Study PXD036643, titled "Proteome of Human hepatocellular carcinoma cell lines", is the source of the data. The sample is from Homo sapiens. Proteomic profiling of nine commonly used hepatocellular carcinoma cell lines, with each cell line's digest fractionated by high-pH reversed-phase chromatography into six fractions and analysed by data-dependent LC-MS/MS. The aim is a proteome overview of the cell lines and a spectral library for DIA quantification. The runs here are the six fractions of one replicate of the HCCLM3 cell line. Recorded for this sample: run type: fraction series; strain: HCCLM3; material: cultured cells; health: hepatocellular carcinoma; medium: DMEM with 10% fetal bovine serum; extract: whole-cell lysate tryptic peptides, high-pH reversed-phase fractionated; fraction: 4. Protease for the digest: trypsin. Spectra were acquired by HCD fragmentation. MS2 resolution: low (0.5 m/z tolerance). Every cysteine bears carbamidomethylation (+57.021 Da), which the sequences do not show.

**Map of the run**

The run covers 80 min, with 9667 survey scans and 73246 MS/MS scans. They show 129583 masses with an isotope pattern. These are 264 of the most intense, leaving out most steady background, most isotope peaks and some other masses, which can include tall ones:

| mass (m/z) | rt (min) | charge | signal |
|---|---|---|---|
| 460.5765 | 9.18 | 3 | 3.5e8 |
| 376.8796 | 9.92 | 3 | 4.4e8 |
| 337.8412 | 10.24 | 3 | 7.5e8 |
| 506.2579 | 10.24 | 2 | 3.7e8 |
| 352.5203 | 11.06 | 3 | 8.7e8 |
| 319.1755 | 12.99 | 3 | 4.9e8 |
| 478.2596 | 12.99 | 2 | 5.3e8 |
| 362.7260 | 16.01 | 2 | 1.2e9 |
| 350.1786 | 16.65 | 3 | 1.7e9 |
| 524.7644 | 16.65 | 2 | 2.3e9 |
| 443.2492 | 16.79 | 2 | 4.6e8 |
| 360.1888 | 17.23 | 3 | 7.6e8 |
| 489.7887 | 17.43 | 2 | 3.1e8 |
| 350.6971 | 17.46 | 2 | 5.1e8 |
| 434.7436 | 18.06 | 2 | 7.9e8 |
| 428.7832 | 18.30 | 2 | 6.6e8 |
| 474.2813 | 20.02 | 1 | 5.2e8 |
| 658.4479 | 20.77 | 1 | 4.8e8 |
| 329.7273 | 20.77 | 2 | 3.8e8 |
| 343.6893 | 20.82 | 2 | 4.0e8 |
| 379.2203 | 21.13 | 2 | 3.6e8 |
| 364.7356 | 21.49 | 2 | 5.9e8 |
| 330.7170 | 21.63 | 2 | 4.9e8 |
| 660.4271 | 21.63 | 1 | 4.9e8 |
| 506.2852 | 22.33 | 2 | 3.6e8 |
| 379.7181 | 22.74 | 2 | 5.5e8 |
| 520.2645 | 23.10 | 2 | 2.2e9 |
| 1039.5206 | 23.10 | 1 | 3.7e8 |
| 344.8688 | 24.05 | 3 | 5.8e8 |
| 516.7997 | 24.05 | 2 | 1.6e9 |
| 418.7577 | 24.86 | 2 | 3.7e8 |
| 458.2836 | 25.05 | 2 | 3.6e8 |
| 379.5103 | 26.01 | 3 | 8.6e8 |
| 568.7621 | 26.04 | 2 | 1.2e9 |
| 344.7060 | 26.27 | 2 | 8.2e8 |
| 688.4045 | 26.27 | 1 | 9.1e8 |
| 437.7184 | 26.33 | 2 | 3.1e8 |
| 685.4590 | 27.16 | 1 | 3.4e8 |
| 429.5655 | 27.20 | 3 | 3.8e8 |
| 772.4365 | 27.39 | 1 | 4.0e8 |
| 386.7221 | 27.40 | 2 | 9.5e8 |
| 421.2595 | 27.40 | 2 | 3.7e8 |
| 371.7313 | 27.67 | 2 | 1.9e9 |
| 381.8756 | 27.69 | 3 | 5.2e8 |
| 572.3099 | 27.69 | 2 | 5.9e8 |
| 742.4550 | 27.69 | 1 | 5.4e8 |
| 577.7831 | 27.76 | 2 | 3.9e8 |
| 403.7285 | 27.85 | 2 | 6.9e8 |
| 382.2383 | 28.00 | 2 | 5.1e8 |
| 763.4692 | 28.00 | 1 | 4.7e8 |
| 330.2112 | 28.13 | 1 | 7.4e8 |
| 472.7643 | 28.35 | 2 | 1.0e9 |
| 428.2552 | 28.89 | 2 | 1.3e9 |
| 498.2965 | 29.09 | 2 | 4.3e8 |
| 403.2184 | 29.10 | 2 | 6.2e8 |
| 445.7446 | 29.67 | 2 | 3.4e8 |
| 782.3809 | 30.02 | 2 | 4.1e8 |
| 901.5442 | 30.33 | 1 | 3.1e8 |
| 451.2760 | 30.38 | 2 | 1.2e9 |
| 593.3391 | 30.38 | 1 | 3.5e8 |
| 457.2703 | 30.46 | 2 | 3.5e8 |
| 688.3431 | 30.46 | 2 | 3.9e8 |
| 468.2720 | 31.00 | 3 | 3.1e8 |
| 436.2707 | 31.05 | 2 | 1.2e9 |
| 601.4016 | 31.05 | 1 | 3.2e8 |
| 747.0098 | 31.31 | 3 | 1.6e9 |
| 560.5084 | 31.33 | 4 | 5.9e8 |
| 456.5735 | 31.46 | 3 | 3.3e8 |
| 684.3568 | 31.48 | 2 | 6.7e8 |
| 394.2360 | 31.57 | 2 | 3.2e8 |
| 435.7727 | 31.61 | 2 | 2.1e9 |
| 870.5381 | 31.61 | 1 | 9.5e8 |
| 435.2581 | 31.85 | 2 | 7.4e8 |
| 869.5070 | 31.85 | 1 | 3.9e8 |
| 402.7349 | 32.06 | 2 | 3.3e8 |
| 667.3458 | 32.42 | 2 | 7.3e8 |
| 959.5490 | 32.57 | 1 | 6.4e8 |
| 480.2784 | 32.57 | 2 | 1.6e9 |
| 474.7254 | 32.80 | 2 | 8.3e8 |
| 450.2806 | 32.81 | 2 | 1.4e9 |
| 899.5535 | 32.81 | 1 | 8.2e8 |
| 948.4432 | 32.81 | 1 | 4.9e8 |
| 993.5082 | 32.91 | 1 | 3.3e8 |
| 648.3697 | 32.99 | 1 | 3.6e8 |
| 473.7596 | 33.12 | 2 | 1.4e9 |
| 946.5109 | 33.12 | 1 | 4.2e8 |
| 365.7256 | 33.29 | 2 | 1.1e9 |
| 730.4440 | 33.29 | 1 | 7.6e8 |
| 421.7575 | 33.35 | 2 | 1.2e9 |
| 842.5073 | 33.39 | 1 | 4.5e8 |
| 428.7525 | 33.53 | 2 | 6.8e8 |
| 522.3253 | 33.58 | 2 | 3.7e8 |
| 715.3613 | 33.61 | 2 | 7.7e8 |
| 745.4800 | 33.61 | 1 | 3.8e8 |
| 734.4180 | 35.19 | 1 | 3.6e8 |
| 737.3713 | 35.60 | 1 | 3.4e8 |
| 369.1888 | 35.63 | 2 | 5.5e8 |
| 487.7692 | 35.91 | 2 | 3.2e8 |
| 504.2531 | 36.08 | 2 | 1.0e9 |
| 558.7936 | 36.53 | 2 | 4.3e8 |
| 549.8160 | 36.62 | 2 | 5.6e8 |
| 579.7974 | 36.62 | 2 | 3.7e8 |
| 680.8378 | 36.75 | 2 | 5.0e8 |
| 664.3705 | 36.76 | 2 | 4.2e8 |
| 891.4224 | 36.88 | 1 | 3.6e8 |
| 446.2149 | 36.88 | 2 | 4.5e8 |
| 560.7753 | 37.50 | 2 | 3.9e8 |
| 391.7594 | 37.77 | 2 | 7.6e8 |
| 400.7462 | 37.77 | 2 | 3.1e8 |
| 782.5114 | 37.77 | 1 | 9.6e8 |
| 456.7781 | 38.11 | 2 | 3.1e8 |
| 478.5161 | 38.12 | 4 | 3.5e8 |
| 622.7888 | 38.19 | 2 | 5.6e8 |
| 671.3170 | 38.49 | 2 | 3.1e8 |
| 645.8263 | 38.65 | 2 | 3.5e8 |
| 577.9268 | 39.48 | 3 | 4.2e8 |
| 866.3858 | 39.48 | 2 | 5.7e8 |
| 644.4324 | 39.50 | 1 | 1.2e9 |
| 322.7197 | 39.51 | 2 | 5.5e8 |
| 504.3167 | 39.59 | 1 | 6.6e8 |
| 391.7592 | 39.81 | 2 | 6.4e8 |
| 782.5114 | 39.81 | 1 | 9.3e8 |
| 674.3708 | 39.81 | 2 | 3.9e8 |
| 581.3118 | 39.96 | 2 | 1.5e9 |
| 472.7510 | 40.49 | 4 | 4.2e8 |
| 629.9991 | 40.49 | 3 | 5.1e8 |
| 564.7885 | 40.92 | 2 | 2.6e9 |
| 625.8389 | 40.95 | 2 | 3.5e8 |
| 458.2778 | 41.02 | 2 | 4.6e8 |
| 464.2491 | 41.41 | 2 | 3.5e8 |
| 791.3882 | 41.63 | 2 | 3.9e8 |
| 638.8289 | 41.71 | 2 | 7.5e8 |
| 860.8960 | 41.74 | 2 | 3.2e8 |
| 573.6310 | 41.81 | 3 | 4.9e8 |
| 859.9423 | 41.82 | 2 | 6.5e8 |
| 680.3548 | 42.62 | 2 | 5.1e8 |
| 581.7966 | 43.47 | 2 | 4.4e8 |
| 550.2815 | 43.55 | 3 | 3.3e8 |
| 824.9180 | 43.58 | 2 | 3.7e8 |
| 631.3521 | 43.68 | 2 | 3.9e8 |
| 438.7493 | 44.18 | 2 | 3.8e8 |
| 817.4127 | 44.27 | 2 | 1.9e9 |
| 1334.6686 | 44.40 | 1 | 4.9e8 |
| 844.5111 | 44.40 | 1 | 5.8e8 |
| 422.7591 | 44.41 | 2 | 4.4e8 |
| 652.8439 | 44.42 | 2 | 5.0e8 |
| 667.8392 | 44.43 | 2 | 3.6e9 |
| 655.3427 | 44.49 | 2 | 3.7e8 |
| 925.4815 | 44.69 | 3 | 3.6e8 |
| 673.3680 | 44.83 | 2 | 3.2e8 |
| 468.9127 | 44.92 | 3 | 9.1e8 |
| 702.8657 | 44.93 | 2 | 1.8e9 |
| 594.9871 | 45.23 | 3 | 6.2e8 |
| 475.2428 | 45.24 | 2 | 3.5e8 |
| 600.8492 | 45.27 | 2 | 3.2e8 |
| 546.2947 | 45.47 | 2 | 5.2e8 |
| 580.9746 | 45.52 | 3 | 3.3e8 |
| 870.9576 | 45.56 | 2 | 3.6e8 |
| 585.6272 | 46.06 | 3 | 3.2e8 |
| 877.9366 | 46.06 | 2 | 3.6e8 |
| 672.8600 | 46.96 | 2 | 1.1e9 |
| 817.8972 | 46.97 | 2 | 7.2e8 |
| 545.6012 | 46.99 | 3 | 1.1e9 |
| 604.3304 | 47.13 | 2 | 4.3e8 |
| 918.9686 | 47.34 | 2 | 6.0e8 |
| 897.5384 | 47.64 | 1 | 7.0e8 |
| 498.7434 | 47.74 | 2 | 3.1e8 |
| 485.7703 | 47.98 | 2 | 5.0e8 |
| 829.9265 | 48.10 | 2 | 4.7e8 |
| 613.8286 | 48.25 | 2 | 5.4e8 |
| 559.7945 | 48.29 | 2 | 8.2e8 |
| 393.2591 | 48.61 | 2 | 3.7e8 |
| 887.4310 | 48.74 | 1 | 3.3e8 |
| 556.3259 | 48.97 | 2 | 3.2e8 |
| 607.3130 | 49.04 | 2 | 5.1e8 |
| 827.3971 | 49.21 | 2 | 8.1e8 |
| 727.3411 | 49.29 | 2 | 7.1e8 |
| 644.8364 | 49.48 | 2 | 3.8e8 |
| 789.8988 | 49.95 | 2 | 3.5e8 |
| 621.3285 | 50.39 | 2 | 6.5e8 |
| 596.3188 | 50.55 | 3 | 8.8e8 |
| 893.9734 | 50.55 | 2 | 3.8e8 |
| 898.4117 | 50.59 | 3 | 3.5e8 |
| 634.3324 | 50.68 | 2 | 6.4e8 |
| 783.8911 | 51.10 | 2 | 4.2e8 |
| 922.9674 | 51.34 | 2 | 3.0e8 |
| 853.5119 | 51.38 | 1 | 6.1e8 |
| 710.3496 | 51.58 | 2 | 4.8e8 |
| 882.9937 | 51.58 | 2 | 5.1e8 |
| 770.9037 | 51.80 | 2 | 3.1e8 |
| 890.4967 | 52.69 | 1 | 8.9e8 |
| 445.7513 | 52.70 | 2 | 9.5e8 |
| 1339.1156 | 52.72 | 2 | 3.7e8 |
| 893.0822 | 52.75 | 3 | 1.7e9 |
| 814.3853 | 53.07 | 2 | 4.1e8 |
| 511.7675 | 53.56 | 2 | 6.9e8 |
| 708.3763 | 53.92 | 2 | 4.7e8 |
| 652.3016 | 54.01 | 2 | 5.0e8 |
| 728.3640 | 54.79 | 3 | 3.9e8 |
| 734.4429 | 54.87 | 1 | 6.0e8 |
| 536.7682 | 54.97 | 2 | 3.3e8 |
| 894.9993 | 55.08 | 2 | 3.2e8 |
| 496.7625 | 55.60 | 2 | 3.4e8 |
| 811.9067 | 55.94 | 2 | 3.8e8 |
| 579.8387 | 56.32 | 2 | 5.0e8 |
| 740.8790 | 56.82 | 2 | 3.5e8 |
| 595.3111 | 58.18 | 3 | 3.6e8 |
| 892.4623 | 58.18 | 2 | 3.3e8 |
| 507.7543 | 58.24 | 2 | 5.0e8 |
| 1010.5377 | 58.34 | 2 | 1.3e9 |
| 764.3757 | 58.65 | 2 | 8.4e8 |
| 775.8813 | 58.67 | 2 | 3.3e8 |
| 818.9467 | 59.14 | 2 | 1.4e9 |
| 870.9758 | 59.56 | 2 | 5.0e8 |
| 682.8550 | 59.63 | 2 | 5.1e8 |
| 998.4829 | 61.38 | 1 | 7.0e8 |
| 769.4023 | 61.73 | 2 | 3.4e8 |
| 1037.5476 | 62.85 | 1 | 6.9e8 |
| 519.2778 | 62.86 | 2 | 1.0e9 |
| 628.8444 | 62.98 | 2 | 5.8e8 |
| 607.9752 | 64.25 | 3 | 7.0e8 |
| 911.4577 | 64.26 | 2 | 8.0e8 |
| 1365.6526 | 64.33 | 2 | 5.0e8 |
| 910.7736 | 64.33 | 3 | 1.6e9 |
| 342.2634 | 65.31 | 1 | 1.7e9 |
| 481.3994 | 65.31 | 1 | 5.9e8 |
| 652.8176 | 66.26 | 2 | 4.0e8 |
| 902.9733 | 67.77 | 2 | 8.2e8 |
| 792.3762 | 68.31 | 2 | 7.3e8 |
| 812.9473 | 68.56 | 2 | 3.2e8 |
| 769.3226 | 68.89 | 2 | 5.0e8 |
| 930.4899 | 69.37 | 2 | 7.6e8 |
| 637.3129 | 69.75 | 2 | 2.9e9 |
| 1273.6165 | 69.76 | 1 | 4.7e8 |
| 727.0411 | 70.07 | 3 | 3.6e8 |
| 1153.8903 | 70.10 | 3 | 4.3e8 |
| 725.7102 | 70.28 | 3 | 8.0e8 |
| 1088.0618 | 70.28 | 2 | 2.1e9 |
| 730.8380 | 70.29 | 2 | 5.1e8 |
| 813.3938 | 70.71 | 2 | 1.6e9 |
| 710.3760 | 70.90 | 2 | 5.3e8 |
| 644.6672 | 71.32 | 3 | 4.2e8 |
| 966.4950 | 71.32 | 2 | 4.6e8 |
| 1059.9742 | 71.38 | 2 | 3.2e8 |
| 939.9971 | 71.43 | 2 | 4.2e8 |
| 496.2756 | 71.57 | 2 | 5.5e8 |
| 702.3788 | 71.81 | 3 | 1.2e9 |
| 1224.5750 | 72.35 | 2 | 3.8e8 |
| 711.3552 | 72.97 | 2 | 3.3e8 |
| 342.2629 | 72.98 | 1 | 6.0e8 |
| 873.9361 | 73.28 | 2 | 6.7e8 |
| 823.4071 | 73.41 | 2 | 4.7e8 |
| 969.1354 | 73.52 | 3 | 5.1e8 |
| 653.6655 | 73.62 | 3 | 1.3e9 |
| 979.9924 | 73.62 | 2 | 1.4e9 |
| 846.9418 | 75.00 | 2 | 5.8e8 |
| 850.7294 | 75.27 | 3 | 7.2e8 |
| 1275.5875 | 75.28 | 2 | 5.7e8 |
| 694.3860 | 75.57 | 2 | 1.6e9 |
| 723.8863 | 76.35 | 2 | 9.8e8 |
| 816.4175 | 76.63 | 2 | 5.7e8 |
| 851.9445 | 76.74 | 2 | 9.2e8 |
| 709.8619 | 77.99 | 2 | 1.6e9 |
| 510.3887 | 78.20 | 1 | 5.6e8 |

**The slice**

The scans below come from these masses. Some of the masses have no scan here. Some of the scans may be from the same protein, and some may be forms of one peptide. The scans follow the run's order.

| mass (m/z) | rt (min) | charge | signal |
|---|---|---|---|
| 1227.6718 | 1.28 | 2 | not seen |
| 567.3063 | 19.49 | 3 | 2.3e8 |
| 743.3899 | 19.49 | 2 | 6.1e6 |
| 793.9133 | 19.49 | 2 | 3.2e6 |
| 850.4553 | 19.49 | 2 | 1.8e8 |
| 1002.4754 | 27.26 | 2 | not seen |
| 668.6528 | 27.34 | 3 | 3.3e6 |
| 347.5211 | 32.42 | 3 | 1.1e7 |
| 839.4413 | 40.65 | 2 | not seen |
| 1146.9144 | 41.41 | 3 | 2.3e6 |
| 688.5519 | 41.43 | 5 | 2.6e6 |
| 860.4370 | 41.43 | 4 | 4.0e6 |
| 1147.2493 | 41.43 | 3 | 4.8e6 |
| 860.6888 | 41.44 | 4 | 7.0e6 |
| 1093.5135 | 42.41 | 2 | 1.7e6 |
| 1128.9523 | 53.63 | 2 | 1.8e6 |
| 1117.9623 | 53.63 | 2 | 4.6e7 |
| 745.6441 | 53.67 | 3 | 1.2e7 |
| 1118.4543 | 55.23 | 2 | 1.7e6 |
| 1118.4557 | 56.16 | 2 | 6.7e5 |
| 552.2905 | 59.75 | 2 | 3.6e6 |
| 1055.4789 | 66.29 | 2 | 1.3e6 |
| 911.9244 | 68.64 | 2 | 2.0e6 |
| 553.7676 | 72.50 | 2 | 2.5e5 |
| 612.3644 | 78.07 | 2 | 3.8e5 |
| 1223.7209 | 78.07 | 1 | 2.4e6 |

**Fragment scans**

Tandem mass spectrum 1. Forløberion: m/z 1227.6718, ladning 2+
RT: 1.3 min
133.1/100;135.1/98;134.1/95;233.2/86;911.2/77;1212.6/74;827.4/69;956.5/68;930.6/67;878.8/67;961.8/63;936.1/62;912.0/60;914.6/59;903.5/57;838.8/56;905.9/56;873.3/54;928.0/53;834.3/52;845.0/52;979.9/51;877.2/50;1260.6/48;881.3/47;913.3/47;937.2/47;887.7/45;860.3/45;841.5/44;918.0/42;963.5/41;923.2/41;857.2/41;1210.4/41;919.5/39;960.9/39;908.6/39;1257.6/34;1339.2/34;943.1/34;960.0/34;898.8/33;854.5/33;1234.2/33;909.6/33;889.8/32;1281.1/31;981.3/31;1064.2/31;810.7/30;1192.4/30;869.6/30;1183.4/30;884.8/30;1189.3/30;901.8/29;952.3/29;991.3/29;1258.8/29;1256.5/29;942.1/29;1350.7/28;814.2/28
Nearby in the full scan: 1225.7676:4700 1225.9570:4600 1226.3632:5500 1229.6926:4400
Potential peptides: unassigned

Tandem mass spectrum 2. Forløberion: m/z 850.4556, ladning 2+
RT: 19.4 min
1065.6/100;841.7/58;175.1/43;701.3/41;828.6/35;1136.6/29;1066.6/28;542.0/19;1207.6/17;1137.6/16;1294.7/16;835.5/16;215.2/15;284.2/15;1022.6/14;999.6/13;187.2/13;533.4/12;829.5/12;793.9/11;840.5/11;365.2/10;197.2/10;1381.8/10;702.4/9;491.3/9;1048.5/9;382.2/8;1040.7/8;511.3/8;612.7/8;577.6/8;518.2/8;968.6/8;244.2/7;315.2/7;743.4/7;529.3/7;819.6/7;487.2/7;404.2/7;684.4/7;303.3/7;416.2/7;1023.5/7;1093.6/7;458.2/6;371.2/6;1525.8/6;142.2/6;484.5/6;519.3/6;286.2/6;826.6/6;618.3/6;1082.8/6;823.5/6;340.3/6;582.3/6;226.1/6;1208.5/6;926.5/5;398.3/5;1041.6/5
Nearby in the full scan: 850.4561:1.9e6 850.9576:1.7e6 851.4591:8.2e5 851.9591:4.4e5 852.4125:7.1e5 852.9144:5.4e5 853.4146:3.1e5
Potential peptides:
* LTSSSAAPQRPISTQR: 0.99
Source protein: Microtubule-associated protein RP/EB family member 1 (MAPRE1, Q15691)
Peak assignments: 175.1 y1 | 187.2 a2 | 197.2 b2-H2O | 215.2 b2 | 284.2 b3-H2O | 286.2 y2-NH3 | 303.3 y2 | 371.2 b4-H2O | 404.2 y3 | 458.2 b5-H2O | 484.5 y8-H2O^2 | 491.3 y4 | 529.3 b6-H2O | 542.0 y9^2 | 577.6 y10^2 | 618.3 b7 | 684.4 y6-NH3 | 701.3 y6 | 702.4 y6 isotope | 743.4 y14^2 | 793.9 y15^2 | 826.6 b9-NH3 | 840.5 y7-NH3 | 841.7 parent-H2O^2 | 968.6 y8-NH3 | 999.6 b10 | 1065.6 y9-NH3 | 1066.6 y9-NH3 isotope | 1082.8 y9 | 1136.6 y10-NH3 | 1137.6 y10-NH3 isotope | 1207.6 y11-NH3 | 1208.5 y11-NH3 isotope | 1294.7 y12-NH3 | 1381.8 y13-NH3 | 1525.8 b15

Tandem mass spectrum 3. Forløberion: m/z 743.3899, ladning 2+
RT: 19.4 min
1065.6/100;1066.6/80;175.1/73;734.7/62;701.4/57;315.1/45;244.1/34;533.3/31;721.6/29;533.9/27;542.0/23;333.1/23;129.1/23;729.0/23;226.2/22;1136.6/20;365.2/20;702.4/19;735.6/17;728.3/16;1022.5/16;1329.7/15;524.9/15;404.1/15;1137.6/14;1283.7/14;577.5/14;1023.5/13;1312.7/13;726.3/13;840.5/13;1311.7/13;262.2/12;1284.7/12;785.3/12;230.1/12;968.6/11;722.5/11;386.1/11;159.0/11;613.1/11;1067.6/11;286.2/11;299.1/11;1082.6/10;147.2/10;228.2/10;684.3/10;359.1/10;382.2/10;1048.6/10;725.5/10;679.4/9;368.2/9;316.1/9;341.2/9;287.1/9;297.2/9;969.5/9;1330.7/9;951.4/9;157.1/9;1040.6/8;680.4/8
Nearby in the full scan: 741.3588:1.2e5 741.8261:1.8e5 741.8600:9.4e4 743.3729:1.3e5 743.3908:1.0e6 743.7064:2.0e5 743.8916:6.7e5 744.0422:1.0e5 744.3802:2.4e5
Against scan 2, the neutral mass is about 214.13 Da lighter. The two peak together, so the shorter may have broken off the longer in the ion source. The peaks in common include scan 2's y1, y6 and y10^2. Shifted by that mass: scan 2's b10 to 785.3 (b8 here).
Potential peptides:
* SSSAAPQRPISTQR: 0.99
Source protein: Microtubule-associated protein RP/EB family member 1 (MAPRE1, Q15691)
Peak assignments: 147.2 a2 | 157.1 b2-H2O or y1-H2O | 175.1 y1 | 244.1 b3-H2O | 262.2 b3 | 315.1 b4-H2O | 333.1 b4 | 386.1 b5-H2O | 404.1 b5 or y3 | 542.0 y9^2 or b11^2 | 577.5 y10^2 | 613.1 y11^2 | 701.4 y6 | 702.4 y6 isotope | 734.7 parent-H2O^2 | 785.3 b8 | 840.5 y7-NH3 | 968.6 y8-NH3 | 969.5 y8-NH3 isotope | 1065.6 y9-NH3 or b11-NH3 | 1082.6 y9 or b11 | 1136.6 y10-NH3 | 1137.6 y10-NH3 isotope | 1283.7 a13 | 1311.7 y12 or b13

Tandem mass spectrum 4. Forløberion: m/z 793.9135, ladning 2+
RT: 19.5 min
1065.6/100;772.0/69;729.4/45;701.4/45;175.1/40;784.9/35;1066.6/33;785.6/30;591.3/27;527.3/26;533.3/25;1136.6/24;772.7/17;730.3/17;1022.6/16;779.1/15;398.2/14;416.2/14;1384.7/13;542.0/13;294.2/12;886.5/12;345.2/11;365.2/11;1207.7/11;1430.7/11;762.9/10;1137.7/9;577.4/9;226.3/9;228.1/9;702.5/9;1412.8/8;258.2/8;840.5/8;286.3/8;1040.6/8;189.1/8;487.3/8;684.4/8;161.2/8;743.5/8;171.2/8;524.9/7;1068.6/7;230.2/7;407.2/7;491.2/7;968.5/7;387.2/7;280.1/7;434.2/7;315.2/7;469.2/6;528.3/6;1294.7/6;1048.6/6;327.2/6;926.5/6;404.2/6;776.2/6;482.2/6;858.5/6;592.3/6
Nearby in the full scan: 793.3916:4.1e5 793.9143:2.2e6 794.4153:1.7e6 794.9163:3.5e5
Relative to scan 3, this peptide measures about 101.05 Da heavier. The two peak together, so the shorter may have broken off the longer in the ion source. Recurring here: that scan's y1, y6 and y10^2. Moved by the same mass: that scan's b4 to 434.2 (b5 here), b8 to 886.5 (b9 here).
Potential peptides:
* TSSSAAPQRPISTQR: 0.99
Source protein: Microtubule-associated protein RP/EB family member 1 (MAPRE1, Q15691)
Peak assignments: 161.2 a2 | 171.2 b2-H2O | 175.1 y1 | 189.1 b2 | 258.2 b3-H2O | 345.2 b4-H2O | 387.2 y3-NH3 | 404.2 y3 | 416.2 b5-H2O | 434.2 b5 | 487.3 b6-H2O | 491.2 y4 | 542.0 y9^2 | 577.4 y10^2 | 684.4 y6-NH3 | 701.4 y6 | 702.5 y6 isotope | 743.5 y14^2 | 784.9 parent-H2O^2 | 840.5 y7-NH3 | 858.5 a9 | 886.5 b9 | 968.5 y8-NH3 | 1065.6 y9-NH3 | 1066.6 y9-NH3 isotope | 1068.6 a11 | 1136.6 y10-NH3 | 1137.7 y10-NH3 isotope | 1207.7 y11-NH3 | 1294.7 y12-NH3 | 1384.7 a14 | 1412.8 b14

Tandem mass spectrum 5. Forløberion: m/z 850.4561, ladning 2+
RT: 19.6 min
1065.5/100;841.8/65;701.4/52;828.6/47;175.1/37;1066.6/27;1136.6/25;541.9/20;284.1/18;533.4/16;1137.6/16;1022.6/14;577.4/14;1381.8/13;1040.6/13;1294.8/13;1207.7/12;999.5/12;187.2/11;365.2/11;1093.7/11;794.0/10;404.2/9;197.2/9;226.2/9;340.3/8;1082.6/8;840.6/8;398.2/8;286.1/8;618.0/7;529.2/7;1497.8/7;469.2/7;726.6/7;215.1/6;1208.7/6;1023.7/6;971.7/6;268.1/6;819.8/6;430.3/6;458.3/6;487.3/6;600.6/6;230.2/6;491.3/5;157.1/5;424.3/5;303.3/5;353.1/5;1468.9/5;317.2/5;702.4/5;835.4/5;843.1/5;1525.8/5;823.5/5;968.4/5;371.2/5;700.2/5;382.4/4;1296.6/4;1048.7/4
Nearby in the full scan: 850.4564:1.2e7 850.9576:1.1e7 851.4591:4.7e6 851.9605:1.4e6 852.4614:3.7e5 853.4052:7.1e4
Same precursor as scan 2 and at about the same time. Shared peaks include scan 2's y2, y3, y4, y6, y9, y9^2, y10^2 and y15^2.
Potential peptides:
* LTSSSAAPQRPISTQR: 0.99
Source protein: Microtubule-associated protein RP/EB family member 1 (MAPRE1, Q15691)
Peak assignments: 157.1 y1-H2O | 175.1 y1 | 187.2 a2 | 197.2 b2-H2O | 215.1 b2 | 284.1 b3-H2O | 286.1 y2-NH3 | 303.3 y2 | 371.2 b4-H2O | 404.2 y3 | 458.3 b5-H2O | 491.3 y4 | 529.2 b6-H2O | 541.9 y9^2 | 577.4 y10^2 | 701.4 y6 | 702.4 y6 isotope | 794.0 y15^2 | 840.6 y7-NH3 | 841.8 parent-H2O^2 | 968.4 y8-NH3 | 999.5 b10 | 1065.5 y9-NH3 | 1066.6 y9-NH3 isotope | 1082.6 y9 | 1136.6 y10-NH3 | 1137.6 y10-NH3 isotope | 1207.7 y11-NH3 | 1208.7 y11-NH3 isotope | 1294.8 y12-NH3 | 1296.6 b13 | 1381.8 y13-NH3 | 1468.9 y14-NH3 | 1497.8 a15 | 1525.8 b15

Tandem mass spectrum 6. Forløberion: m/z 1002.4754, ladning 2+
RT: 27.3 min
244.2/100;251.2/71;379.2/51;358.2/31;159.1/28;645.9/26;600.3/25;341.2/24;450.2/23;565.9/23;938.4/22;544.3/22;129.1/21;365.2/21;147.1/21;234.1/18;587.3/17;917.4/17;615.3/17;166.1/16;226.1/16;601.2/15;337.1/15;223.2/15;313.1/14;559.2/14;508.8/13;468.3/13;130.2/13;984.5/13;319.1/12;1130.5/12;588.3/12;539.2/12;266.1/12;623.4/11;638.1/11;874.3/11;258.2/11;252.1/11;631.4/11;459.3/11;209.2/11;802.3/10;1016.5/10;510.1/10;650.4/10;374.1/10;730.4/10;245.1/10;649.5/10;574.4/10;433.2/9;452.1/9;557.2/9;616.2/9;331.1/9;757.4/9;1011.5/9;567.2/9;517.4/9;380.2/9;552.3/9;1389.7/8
Potential peptides:
* LHQAHSQDVNCVAWNPK: 0.99
Source protein: Probable cytosolic iron-sulfur protein assembly protein CIAO1 (CIAO1, O76071)
Peak assignments: 129.1 y1-H2O | 147.1 y1 | 159.1 W immonium | 223.2 a2 | 226.1 y2-H2O | 244.2 y2 | 251.2 b2 | 341.2 y3-NH3 | 358.2 y3 | 379.2 b3 | 380.2 b3 isotope | 433.2 b4-NH3 | 450.2 b4 | 508.8 b9^2 | 544.3 y4 | 559.2 a5 | 565.9 b10^2 | 587.3 b5 | 615.3 y5 | 645.9 b11^2 | 802.3 b7 | 874.3 y7 | 917.4 b8 | 1016.5 b9 | 1130.5 b10 | 1389.7 b12

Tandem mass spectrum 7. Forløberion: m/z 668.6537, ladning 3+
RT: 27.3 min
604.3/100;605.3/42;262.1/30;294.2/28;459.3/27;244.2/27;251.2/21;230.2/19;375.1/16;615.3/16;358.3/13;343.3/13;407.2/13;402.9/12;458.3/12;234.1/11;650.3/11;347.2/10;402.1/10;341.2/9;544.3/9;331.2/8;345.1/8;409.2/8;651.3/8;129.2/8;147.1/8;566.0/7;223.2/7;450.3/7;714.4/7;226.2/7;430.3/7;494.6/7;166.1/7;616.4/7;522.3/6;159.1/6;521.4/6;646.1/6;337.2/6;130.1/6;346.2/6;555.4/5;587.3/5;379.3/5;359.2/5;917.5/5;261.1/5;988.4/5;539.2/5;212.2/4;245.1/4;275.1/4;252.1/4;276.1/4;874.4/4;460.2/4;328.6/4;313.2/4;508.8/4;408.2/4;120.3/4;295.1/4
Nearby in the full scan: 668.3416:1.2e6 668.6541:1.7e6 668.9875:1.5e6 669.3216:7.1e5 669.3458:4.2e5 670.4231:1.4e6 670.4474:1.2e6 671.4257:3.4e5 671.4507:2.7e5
The same neutral mass as scan 6, at another charge and at about the same time. Shared peaks include scan 6's b9^2, b10^2, y1, y2, y3, y4, y5 and y7.
Potential peptides:
* LHQAHSQDVNCVAWNPK: 0.99
Source protein: Probable cytosolic iron-sulfur protein assembly protein CIAO1 (CIAO1, O76071)
Peak assignments: 129.2 y1-H2O | 147.1 y1 | 159.1 W immonium | 223.2 a2 | 234.1 b2-NH3 | 244.2 y2 | 251.2 b2 | 294.2 b5^2 | 341.2 y3-NH3 | 358.3 y3 | 379.3 b3 | 459.3 b8^2 | 508.8 b9^2 | 544.3 y4 | 566.0 b10^2 | 587.3 b5 | 615.3 y5 | 616.4 y5 isotope | 714.4 y6 | 874.4 y7 | 917.5 b8 | 988.4 y8

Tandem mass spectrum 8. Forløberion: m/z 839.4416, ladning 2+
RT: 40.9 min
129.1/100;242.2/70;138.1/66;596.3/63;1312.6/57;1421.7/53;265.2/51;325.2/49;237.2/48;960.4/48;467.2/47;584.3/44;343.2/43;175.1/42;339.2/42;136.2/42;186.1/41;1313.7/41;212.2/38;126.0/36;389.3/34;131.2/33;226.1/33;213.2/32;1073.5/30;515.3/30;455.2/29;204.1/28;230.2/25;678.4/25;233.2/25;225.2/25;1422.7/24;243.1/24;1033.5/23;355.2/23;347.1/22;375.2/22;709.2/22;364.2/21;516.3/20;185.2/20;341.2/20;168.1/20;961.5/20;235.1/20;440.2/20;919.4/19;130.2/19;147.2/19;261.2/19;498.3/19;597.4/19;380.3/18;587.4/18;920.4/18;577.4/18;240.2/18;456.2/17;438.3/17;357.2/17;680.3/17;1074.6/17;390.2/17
Potential peptides:
* IQTYVLGANNQETVK: 0.99
Source protein: CWF19-like protein 1 (CWF19L1, Q69YN2)
Peak assignments: 129.1 y1-H2O | 136.2 Y immonium | 147.2 y1 | 225.2 b2-NH3 | 242.2 b2 | 325.2 b3-H2O | 343.2 b3 | 347.1 y3 | 577.4 a5 | 960.4 y9 | 961.5 y9 isotope | 1073.5 y10 | 1074.6 y10 isotope

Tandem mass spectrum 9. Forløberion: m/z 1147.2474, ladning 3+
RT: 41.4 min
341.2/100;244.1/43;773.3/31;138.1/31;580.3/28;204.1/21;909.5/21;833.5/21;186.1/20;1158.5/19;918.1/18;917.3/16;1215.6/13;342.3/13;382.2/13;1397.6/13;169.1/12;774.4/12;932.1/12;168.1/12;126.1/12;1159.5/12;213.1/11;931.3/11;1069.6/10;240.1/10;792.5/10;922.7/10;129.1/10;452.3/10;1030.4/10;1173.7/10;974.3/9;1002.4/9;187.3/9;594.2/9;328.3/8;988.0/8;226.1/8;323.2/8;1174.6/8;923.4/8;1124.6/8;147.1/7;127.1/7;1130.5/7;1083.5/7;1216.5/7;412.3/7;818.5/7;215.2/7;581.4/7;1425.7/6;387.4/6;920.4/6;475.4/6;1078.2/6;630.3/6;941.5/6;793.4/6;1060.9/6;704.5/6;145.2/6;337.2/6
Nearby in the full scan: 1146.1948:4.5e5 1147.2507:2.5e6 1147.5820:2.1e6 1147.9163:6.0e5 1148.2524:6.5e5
Potential peptides:
* GSIDREDGSLQGPIGNQHIYQPVGKPDPAAPPK isolated at M+1: 0.95
Source protein: Focal adhesion kinase 1 (PTK2, Q05397)
Peak assignments: 129.1 y1-H2O | 145.2 b2 | 147.1 y1 | 226.1 y2-H2O | 240.1 b3-H2O | 244.1 y2 | 323.2 y3-H2O | 341.2 y3 | 387.4 b7^2 | 412.3 y4 | 580.3 y6 | 581.4 y6 isotope | 630.3 a6 | 773.3 b7 | 792.5 y8 | 793.4 y8 isotope | 917.3 b9 | 920.4 y9 | 931.3 b18^2 | 988.0 b19^2 | 1030.4 b10 | 1069.6 b20^2 | 1124.6 b21-H2O^2 | 1130.5 a11 | 1158.5 b11 | 1159.5 b11 isotope | 1173.7 y12 | 1174.6 y12 isotope | 1215.6 b12 | 1216.5 b12 isotope | 1425.7 b14

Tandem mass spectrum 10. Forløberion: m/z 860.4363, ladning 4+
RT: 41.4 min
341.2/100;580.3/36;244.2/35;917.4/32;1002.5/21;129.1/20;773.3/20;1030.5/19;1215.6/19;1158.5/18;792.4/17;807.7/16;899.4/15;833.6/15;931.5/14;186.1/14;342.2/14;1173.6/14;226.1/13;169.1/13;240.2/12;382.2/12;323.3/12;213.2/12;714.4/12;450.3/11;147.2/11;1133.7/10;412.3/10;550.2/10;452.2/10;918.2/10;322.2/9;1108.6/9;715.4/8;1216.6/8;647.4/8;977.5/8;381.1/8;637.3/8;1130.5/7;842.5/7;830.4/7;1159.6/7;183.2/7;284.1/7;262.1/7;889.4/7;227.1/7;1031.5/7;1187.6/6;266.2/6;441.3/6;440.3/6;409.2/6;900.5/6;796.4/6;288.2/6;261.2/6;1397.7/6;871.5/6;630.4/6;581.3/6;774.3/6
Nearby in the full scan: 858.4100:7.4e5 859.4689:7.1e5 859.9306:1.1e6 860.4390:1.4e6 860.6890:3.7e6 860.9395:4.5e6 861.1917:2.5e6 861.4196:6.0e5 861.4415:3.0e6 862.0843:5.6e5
Potential peptides:
* GSIDREDGSLQGPIGNQHIYQPVGKPDPAAPPK: 0.90
Source protein: Focal adhesion kinase 1 (PTK2, Q05397)
Peak assignments: 129.1 y1-H2O | 147.2 y1 | 226.1 y2-H2O | 240.2 b3-H2O | 244.2 y2 | 323.3 y3-H2O | 341.2 y3 | 412.3 y4 | 580.3 y6 | 581.3 y6 isotope | 630.4 a6 | 773.3 b7 | 774.3 b7 isotope | 792.4 y8 | 830.4 b8 | 899.4 b9-H2O | 900.5 b9-H2O isotope | 917.4 b9 | 918.2 b9 isotope | 931.5 b18^2 | 977.5 y10 | 1002.5 a10 | 1030.5 b10 | 1031.5 b10 isotope | 1130.5 a11 | 1133.7 b21^2 | 1158.5 b11 | 1159.6 b11 isotope | 1173.6 y12 | 1187.6 a12 | 1215.6 b12 | 1216.6 b12 isotope | 1397.7 a14

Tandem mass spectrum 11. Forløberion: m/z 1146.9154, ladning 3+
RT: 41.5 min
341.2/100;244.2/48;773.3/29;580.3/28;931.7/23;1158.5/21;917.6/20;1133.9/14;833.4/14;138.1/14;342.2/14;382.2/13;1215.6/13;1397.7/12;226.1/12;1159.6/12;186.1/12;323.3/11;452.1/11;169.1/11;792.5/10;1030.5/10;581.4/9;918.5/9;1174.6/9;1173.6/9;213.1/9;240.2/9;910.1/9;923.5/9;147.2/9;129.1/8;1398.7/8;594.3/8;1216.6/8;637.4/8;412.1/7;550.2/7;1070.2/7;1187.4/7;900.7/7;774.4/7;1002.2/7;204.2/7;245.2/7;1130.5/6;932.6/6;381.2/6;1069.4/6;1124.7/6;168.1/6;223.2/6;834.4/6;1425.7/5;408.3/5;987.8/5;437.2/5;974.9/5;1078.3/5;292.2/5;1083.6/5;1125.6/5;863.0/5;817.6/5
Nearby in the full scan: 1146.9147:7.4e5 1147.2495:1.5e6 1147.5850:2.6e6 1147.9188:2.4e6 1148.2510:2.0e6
Same neutral mass as scan 10, at another charge and at about the same time. Shared peaks include scan 10's b21^2, y1, y2, y3, y4, y6, y8 and y12.
Potential peptides:
* GSIDREDGSLQGPIGNQHIYQPVGKPDPAAPPK: 0.99
Source protein: Focal adhesion kinase 1 (PTK2, Q05397)
Peak assignments: 129.1 y1-H2O | 147.2 y1 | 226.1 y2-H2O | 240.2 b3-H2O | 244.2 y2 | 323.3 y3-H2O | 341.2 y3 | 412.1 y4 | 580.3 y6 | 581.4 y6 isotope | 773.3 b7 | 792.5 y8 | 863.0 b17^2 | 931.7 b18^2 | 1030.5 b10 | 1069.4 b20^2 | 1124.7 b21-H2O^2 | 1133.9 b21^2 | 1158.5 b11 | 1159.6 b11 isotope | 1173.6 y12 | 1215.6 b12 | 1216.6 b12 isotope | 1397.7 a14 | 1425.7 b14

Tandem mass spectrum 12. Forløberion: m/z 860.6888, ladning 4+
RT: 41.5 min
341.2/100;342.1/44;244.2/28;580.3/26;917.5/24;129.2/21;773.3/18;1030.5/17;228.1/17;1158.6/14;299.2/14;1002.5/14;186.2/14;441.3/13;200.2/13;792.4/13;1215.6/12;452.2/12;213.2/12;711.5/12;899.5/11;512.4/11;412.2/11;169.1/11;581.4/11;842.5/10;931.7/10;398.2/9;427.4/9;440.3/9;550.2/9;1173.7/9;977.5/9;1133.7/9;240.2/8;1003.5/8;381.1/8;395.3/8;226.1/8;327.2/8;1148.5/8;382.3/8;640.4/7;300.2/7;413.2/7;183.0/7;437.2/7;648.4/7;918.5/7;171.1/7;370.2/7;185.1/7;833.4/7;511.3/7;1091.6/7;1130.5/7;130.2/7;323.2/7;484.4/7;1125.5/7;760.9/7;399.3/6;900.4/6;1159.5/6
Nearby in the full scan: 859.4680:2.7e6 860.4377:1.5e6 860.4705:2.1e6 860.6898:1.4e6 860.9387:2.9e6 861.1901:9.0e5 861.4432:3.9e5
Potential peptides:
* GSIDREDGSLQGPIGNQHIYQPVGKPDPAAPPK isolated at M+1: 0.90
Source protein: Focal adhesion kinase 1 (PTK2, Q05397)
Peak assignments: 129.2 y1-H2O | 171.1 y3^2 | 226.1 y2-H2O | 244.2 y2 | 323.2 y3-H2O | 341.2 y3 | 395.3 y4-NH3 | 412.2 y4 | 511.3 b5-H2O | 580.3 y6 | 581.4 y6 isotope | 640.4 b6-H2O | 773.3 b7 | 792.4 y8 | 917.5 b9 | 918.5 b9 isotope | 931.7 b18^2 | 977.5 y10 | 1002.5 a10 | 1030.5 b10 | 1130.5 a11 | 1133.7 b21^2 | 1158.6 b11 | 1159.5 b11 isotope | 1173.7 y12 | 1215.6 b12

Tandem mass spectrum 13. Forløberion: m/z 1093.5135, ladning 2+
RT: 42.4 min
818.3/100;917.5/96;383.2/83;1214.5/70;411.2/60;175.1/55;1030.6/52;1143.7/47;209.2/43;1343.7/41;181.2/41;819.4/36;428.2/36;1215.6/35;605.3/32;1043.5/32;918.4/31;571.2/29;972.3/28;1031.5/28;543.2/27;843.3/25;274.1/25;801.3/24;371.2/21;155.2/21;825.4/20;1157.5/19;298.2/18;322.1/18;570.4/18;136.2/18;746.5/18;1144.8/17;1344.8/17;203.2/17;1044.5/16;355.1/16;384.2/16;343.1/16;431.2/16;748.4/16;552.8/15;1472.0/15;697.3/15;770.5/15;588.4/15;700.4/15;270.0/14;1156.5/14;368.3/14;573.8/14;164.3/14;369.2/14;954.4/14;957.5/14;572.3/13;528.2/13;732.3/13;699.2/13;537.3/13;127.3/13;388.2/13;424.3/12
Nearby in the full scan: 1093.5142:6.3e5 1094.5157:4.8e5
Potential peptides:
* AMAHCGSQEALIVGGVGCNVR: 0.99
Source protein: tRNA N6-adenosine threonylcarbamoyltransferase (OSGEP, Q9NPF4)
Peak assignments: 175.1 y1 or a2 | 203.2 b2 | 274.1 b3 or y2 | 371.2 y3-NH3 | 383.2 a4 | 388.2 y3 | 411.2 b4 | 543.2 a5 | 571.2 b5 | 572.3 b5 isotope | 605.3 y5 | 697.3 b7-H2O | 801.3 y8-NH3 | 818.3 y8 | 819.4 y8 isotope | 825.4 b8-H2O | 843.3 b8 | 917.5 y9 | 918.4 y9 isotope | 954.4 b9-H2O | 972.3 b9 | 1030.6 y10 | 1031.5 y10 isotope | 1043.5 b10 | 1044.5 b10 isotope | 1143.7 y11 | 1144.8 y11 isotope | 1156.5 b11 | 1214.5 y12 | 1215.6 y12 isotope | 1343.7 y13 | 1344.8 y13 isotope

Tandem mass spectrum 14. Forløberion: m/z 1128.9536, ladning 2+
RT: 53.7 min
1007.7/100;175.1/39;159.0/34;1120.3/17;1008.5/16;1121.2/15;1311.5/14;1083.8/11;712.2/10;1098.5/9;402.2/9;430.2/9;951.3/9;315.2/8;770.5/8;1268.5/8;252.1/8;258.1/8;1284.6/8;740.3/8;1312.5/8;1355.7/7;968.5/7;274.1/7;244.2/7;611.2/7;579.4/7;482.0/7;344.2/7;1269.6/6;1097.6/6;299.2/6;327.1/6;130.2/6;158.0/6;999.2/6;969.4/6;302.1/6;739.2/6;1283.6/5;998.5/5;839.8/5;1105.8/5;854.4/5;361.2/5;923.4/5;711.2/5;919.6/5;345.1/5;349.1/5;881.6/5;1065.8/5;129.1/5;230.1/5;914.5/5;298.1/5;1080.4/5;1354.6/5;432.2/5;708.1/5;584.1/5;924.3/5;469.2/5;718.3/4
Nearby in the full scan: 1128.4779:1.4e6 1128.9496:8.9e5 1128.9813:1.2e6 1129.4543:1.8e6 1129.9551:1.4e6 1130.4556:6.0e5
Potential peptides: no confident match

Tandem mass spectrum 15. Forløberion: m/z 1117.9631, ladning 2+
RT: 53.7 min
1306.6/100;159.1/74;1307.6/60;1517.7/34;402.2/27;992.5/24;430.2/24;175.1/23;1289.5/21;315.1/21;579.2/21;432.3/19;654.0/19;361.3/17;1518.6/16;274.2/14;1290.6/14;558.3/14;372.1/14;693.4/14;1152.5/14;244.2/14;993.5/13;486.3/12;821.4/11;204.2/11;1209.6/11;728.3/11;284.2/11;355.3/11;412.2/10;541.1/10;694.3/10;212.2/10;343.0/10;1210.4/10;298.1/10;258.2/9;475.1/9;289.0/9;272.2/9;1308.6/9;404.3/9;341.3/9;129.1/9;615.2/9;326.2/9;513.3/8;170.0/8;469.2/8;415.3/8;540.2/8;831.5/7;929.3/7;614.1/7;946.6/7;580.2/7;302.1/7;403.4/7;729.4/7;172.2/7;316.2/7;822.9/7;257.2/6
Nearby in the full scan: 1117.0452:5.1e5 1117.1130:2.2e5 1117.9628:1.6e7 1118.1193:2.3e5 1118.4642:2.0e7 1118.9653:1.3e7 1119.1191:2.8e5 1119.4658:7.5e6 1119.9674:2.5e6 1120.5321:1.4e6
Potential peptides:
* AGDWQCPNPGCGNQNFAWR: 0.99
Source protein: RNA-binding protein EWS (EWSR1, Q01844)
Peak assignments: 129.1 b2 | 159.1 W immonium | 175.1 y1 | 244.2 b3 | 361.3 y2 | 402.2 a4 | 412.2 b4-H2O | 415.3 y3-NH3 | 430.2 b4 | 432.3 y3 | 540.2 b5-H2O | 541.1 b5-NH3 | 558.3 b5 | 579.2 y4 | 580.2 y4 isotope | 654.0 y11^2 | 693.4 y5 | 821.4 y6 | 929.3 b8 | 992.5 y8 | 993.5 y8 isotope | 1152.5 y9 | 1209.6 y10 | 1210.4 y10 isotope | 1289.5 y11-NH3 | 1290.6 y11-NH3 isotope | 1306.6 y11 | 1307.6 y11 isotope | 1517.7 y13 | 1518.6 y13 isotope

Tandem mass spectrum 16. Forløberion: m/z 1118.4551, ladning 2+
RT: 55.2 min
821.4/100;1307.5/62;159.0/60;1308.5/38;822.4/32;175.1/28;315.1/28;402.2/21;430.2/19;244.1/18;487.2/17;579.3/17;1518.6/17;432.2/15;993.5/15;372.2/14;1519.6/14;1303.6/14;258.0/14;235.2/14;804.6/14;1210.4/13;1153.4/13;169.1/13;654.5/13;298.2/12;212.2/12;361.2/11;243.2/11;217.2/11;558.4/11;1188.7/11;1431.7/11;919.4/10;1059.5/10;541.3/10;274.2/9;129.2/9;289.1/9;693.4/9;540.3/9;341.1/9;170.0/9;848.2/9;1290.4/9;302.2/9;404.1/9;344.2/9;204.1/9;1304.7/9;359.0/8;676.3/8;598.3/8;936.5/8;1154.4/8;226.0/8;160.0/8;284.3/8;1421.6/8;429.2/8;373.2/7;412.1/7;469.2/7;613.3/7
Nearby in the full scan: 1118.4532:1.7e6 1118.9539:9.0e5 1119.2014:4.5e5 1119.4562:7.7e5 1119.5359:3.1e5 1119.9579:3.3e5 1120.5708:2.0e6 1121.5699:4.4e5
Against scan 15, this peptide measures about 0.98 Da heavier. Recurring here: scan 15's b4, b5, y1, y2, y3, y4, y5 and y6.
Potential peptides:
* AGDWQCPNPGCGN[Deamidated]QNFAWR: 0.95
Source protein: RNA-binding protein EWS (EWSR1, Q01844)
Peak assignments: 129.2 b2 | 159.0 W immonium | 175.1 y1 | 226.0 b3-H2O | 244.1 b3 | 344.2 y2-NH3 | 361.2 y2 | 402.2 a4 | 412.1 b4-H2O | 430.2 b4 | 432.2 y3 | 540.3 b5-H2O | 541.3 b5-NH3 | 558.4 b5 | 579.3 y4 | 654.5 y11^2 | 676.3 y5-NH3 | 693.4 y5 | 821.4 y6 | 822.4 y6 isotope | 919.4 y7-NH3 | 936.5 y7 | 993.5 y8 | 1153.4 y9 | 1154.4 y9 isotope | 1210.4 y10 | 1307.5 y11 | 1308.5 y11 isotope | 1421.6 y12 | 1518.6 y13 | 1519.6 y13 isotope

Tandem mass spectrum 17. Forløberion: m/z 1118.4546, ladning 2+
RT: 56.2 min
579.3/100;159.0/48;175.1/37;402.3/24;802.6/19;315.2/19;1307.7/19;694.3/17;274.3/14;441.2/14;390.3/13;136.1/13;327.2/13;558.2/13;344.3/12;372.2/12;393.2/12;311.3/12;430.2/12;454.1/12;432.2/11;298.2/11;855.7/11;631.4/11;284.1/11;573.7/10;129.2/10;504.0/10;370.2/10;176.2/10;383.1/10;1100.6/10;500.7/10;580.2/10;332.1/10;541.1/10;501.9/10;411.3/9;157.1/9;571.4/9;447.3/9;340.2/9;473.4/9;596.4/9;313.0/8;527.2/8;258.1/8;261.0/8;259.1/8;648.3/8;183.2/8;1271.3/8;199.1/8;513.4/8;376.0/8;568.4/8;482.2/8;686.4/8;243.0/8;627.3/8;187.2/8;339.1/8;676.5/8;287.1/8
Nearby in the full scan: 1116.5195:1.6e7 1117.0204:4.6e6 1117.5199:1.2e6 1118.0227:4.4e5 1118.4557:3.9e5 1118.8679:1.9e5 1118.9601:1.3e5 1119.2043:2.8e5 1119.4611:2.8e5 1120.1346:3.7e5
The same precursor as scan 16. A modification may sit on another residue here, which would move the fragments between the two sites. Recurring here: that scan's b2, b4, b5, y1, y3, y4 and y11.
Potential peptides:
* AGDWQCPNPGCGNQN[Deamidated]FAWR: 0.85
Source protein: RNA-binding protein EWS (EWSR1, Q01844)
Peak assignments: 129.2 b2 | 157.1 y1-H2O | 159.0 W immonium | 175.1 y1 | 430.2 b4 | 432.2 y3 | 541.1 b5-NH3 | 558.2 b5 | 579.3 y4 | 580.2 y4 isotope | 694.3 y5 | 1307.7 y11

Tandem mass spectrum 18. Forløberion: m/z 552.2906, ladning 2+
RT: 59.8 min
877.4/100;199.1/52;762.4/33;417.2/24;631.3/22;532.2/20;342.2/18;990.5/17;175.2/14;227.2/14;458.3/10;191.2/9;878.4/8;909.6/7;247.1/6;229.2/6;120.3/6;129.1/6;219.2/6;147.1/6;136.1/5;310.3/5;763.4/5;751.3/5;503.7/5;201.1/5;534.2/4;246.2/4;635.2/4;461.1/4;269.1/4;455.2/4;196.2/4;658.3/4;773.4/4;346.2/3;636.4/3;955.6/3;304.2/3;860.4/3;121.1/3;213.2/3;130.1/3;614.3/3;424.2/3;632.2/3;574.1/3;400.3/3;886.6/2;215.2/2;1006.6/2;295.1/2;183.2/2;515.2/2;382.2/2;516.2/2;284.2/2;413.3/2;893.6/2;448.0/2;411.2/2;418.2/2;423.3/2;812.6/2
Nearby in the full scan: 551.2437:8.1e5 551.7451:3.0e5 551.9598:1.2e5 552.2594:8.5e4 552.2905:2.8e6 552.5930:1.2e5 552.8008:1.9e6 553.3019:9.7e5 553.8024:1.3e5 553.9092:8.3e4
Potential peptides:
* LLDMVDLER: 0.99
Source protein: Haloacid dehalogenase-like hydrolase domain-containing 5 (HDHD5, Q9BXW7)
Peak assignments: 175.2 y1 | 199.1 a2 | 227.2 b2 | 304.2 y2 | 342.2 b3 | 400.3 y3-NH3 | 417.2 y3 | 418.2 y3 isotope | 455.2 b4-H2O | 515.2 y4-NH3 | 532.2 y4 | 614.3 y5-NH3 | 631.3 y5 | 632.2 y5 isotope | 762.4 y6 | 763.4 y6 isotope | 860.4 y7-NH3 | 877.4 y7 | 878.4 y7 isotope | 990.5 y8

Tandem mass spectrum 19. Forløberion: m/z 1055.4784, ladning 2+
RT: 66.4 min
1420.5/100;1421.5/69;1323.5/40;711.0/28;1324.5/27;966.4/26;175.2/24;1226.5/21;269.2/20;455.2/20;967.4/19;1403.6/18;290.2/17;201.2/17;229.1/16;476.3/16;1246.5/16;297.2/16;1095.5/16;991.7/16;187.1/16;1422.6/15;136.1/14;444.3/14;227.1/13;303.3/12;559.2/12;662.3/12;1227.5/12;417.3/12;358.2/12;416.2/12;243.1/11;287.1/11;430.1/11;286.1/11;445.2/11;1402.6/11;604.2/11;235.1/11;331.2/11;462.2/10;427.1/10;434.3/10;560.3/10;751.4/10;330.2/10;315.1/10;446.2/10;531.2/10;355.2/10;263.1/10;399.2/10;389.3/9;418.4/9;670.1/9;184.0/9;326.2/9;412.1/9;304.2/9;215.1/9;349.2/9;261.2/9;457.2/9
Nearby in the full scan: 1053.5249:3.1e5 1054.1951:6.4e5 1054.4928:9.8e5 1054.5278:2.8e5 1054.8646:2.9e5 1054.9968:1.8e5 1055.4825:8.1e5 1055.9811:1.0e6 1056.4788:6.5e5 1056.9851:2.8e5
Potential peptides:
* LDFGSGLPPMESQFQGEDR: 0.99
Source protein: Transient receptor potential cation channel subfamily V member 2 (TRPV2, Q9Y5S1)
Peak assignments: 175.2 y1 | 201.2 a2 | 229.1 b2 | 290.2 y2 | 358.2 b3-H2O | 476.3 y4 | 559.2 b6-H2O | 604.2 y5 | 662.3 a7 or y11^2 | 711.0 y12^2 | 751.4 y6 | 966.4 y8 | 967.4 y8 isotope | 1095.5 y9 | 1226.5 y10 | 1227.5 y10 isotope | 1323.5 y11 | 1324.5 y11 isotope | 1402.6 y12-H2O | 1403.6 y12-NH3 | 1420.5 y12 | 1421.5 y12 isotope

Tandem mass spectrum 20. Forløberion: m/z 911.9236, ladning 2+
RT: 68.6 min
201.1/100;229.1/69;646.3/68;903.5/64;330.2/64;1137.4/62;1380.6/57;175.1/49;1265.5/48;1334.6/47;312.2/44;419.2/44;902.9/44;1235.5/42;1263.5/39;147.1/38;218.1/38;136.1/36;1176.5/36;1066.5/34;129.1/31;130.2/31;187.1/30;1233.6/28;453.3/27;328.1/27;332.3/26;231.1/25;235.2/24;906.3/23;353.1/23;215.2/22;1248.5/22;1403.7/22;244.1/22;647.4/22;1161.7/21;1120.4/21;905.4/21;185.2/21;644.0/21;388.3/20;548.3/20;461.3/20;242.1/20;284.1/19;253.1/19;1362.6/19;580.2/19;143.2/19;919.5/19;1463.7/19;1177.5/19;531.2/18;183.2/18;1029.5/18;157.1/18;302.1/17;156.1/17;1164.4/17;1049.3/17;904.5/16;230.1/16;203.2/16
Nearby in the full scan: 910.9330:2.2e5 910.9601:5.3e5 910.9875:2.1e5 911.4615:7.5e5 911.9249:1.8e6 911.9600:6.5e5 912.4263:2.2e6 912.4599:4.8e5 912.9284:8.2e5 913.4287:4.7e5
Potential peptides: no peptide assigned

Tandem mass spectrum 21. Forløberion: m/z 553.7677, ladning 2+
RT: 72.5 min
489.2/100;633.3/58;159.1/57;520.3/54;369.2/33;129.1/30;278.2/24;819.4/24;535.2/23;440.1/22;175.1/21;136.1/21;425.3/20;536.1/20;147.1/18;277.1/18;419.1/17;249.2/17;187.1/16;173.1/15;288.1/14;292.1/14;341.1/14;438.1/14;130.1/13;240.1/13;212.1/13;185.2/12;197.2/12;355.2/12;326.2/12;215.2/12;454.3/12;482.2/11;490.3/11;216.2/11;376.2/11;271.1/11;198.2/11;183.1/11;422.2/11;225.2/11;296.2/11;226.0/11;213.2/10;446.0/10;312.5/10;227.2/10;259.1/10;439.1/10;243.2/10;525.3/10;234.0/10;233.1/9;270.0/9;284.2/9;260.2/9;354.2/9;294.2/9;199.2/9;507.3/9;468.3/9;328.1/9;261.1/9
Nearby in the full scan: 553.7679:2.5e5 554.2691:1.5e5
Potential peptides:
* DGDWLTMLR: 0.98
Source protein: Protein WWC2 (WWC2, Q6AWC2)
Peak assignments: 159.1 W immonium | 173.1 b2 | 175.1 y1 | 270.0 b3-H2O | 271.1 y2-NH3 | 288.1 y2 or b3 | 419.1 y3 | 520.3 y4 | 633.3 y5 | 819.4 y6

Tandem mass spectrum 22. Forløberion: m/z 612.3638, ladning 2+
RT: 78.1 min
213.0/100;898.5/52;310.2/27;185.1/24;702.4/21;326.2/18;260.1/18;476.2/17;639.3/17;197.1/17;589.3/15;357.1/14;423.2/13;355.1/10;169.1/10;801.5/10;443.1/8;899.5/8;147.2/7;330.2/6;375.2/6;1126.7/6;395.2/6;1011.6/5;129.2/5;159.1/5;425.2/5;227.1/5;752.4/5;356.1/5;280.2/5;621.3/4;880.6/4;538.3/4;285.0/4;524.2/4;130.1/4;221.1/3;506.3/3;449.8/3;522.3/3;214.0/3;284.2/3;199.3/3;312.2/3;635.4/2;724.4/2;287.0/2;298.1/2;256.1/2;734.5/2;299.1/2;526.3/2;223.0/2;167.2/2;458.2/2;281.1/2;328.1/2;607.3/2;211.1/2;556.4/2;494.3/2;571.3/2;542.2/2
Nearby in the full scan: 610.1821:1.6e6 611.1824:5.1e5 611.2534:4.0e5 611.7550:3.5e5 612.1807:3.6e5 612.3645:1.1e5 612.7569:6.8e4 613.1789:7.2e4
Potential peptides:
* PDLPVLLTDLK: 0.99
Source protein: Aldehyde dehydrogenase 1A1 (ALDH1A1, P00352)
Peak assignments: 147.2 y1 | 185.1 a2 | 213.0 b2 | 260.1 y2 | 298.1 a3 | 326.2 b3 | 375.2 y3 | 395.2 a4 | 423.2 b4 | 449.8 y8^2 | 458.2 y4-H2O | 476.2 y4 | 494.3 a5 | 506.3 y9^2 | 522.3 b5 | 571.3 y5-H2O | 589.3 y5 | 607.3 a6 | 635.4 b6 | 702.4 y6 | 801.5 y7 | 880.6 y8-H2O | 898.5 y8 | 899.5 y8 isotope | 1011.6 y9 | 1126.7 y10

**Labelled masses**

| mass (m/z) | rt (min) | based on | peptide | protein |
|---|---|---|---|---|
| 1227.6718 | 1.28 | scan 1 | unknown | - |
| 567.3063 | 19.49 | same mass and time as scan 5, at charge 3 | LTSSSAAPQRPISTQR | MAPRE1 |
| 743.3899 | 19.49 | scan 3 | SSSAAPQRPISTQR | MAPRE1 |
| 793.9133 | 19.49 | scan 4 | TSSSAAPQRPISTQR | MAPRE1 |
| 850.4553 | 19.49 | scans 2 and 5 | LTSSSAAPQRPISTQR | MAPRE1 |
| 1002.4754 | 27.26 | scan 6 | LHQAHSQDVNCVAWNPK | CIAO1 |
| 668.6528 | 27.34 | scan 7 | LHQAHSQDVNCVAWNPK | CIAO1 |
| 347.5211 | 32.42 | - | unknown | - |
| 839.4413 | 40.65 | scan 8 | IQTYVLGANNQETVK | CWF19L1 |
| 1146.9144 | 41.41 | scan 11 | GSIDREDGSLQGPIGNQHIYQPVGKPDPAAPPK | PTK2 |
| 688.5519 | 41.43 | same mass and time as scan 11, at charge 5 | GSIDREDGSLQGPIGNQHIYQPVGKPDPAAPPK | PTK2 |
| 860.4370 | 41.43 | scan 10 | GSIDREDGSLQGPIGNQHIYQPVGKPDPAAPPK | PTK2 |
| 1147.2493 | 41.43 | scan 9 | GSIDREDGSLQGPIGNQHIYQPVGKPDPAAPPK isolated at M+1 | PTK2 |
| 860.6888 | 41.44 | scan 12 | GSIDREDGSLQGPIGNQHIYQPVGKPDPAAPPK isolated at M+1 | PTK2 |
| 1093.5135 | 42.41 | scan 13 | AMAHCGSQEALIVGGVGCNVR | OSGEP |
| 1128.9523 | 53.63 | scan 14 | unknown | - |
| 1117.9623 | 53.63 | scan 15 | AGDWQCPNPGCGNQNFAWR | EWSR1 |
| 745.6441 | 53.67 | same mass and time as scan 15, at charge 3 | AGDWQCPNPGCGNQNFAWR | EWSR1 |
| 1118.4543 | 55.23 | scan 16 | AGDWQCPNPGCGN[Deamidated]QNFAWR | EWSR1 |
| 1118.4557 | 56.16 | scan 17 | AGDWQCPNPGCGNQN[Deamidated]FAWR | EWSR1 |
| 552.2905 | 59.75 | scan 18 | LLDMVDLER | HDHD5 |
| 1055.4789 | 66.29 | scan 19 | LDFGSGLPPMESQFQGEDR | TRPV2 |
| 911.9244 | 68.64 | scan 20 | unknown | - |
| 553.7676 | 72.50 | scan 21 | DGDWLTMLR | WWC2 |
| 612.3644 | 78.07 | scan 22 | PDLPVLLTDLK | ALDH1A1 |
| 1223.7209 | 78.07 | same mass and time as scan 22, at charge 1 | PDLPVLLTDLK | ALDH1A1 |

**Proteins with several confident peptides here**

- Scans 2, 3, 4 and 5: 3 peptides of Microtubule-associated protein RP/EB family member 1 (MAPRE1, Q15691). These scans cover residues 153-168 of its 268 residues.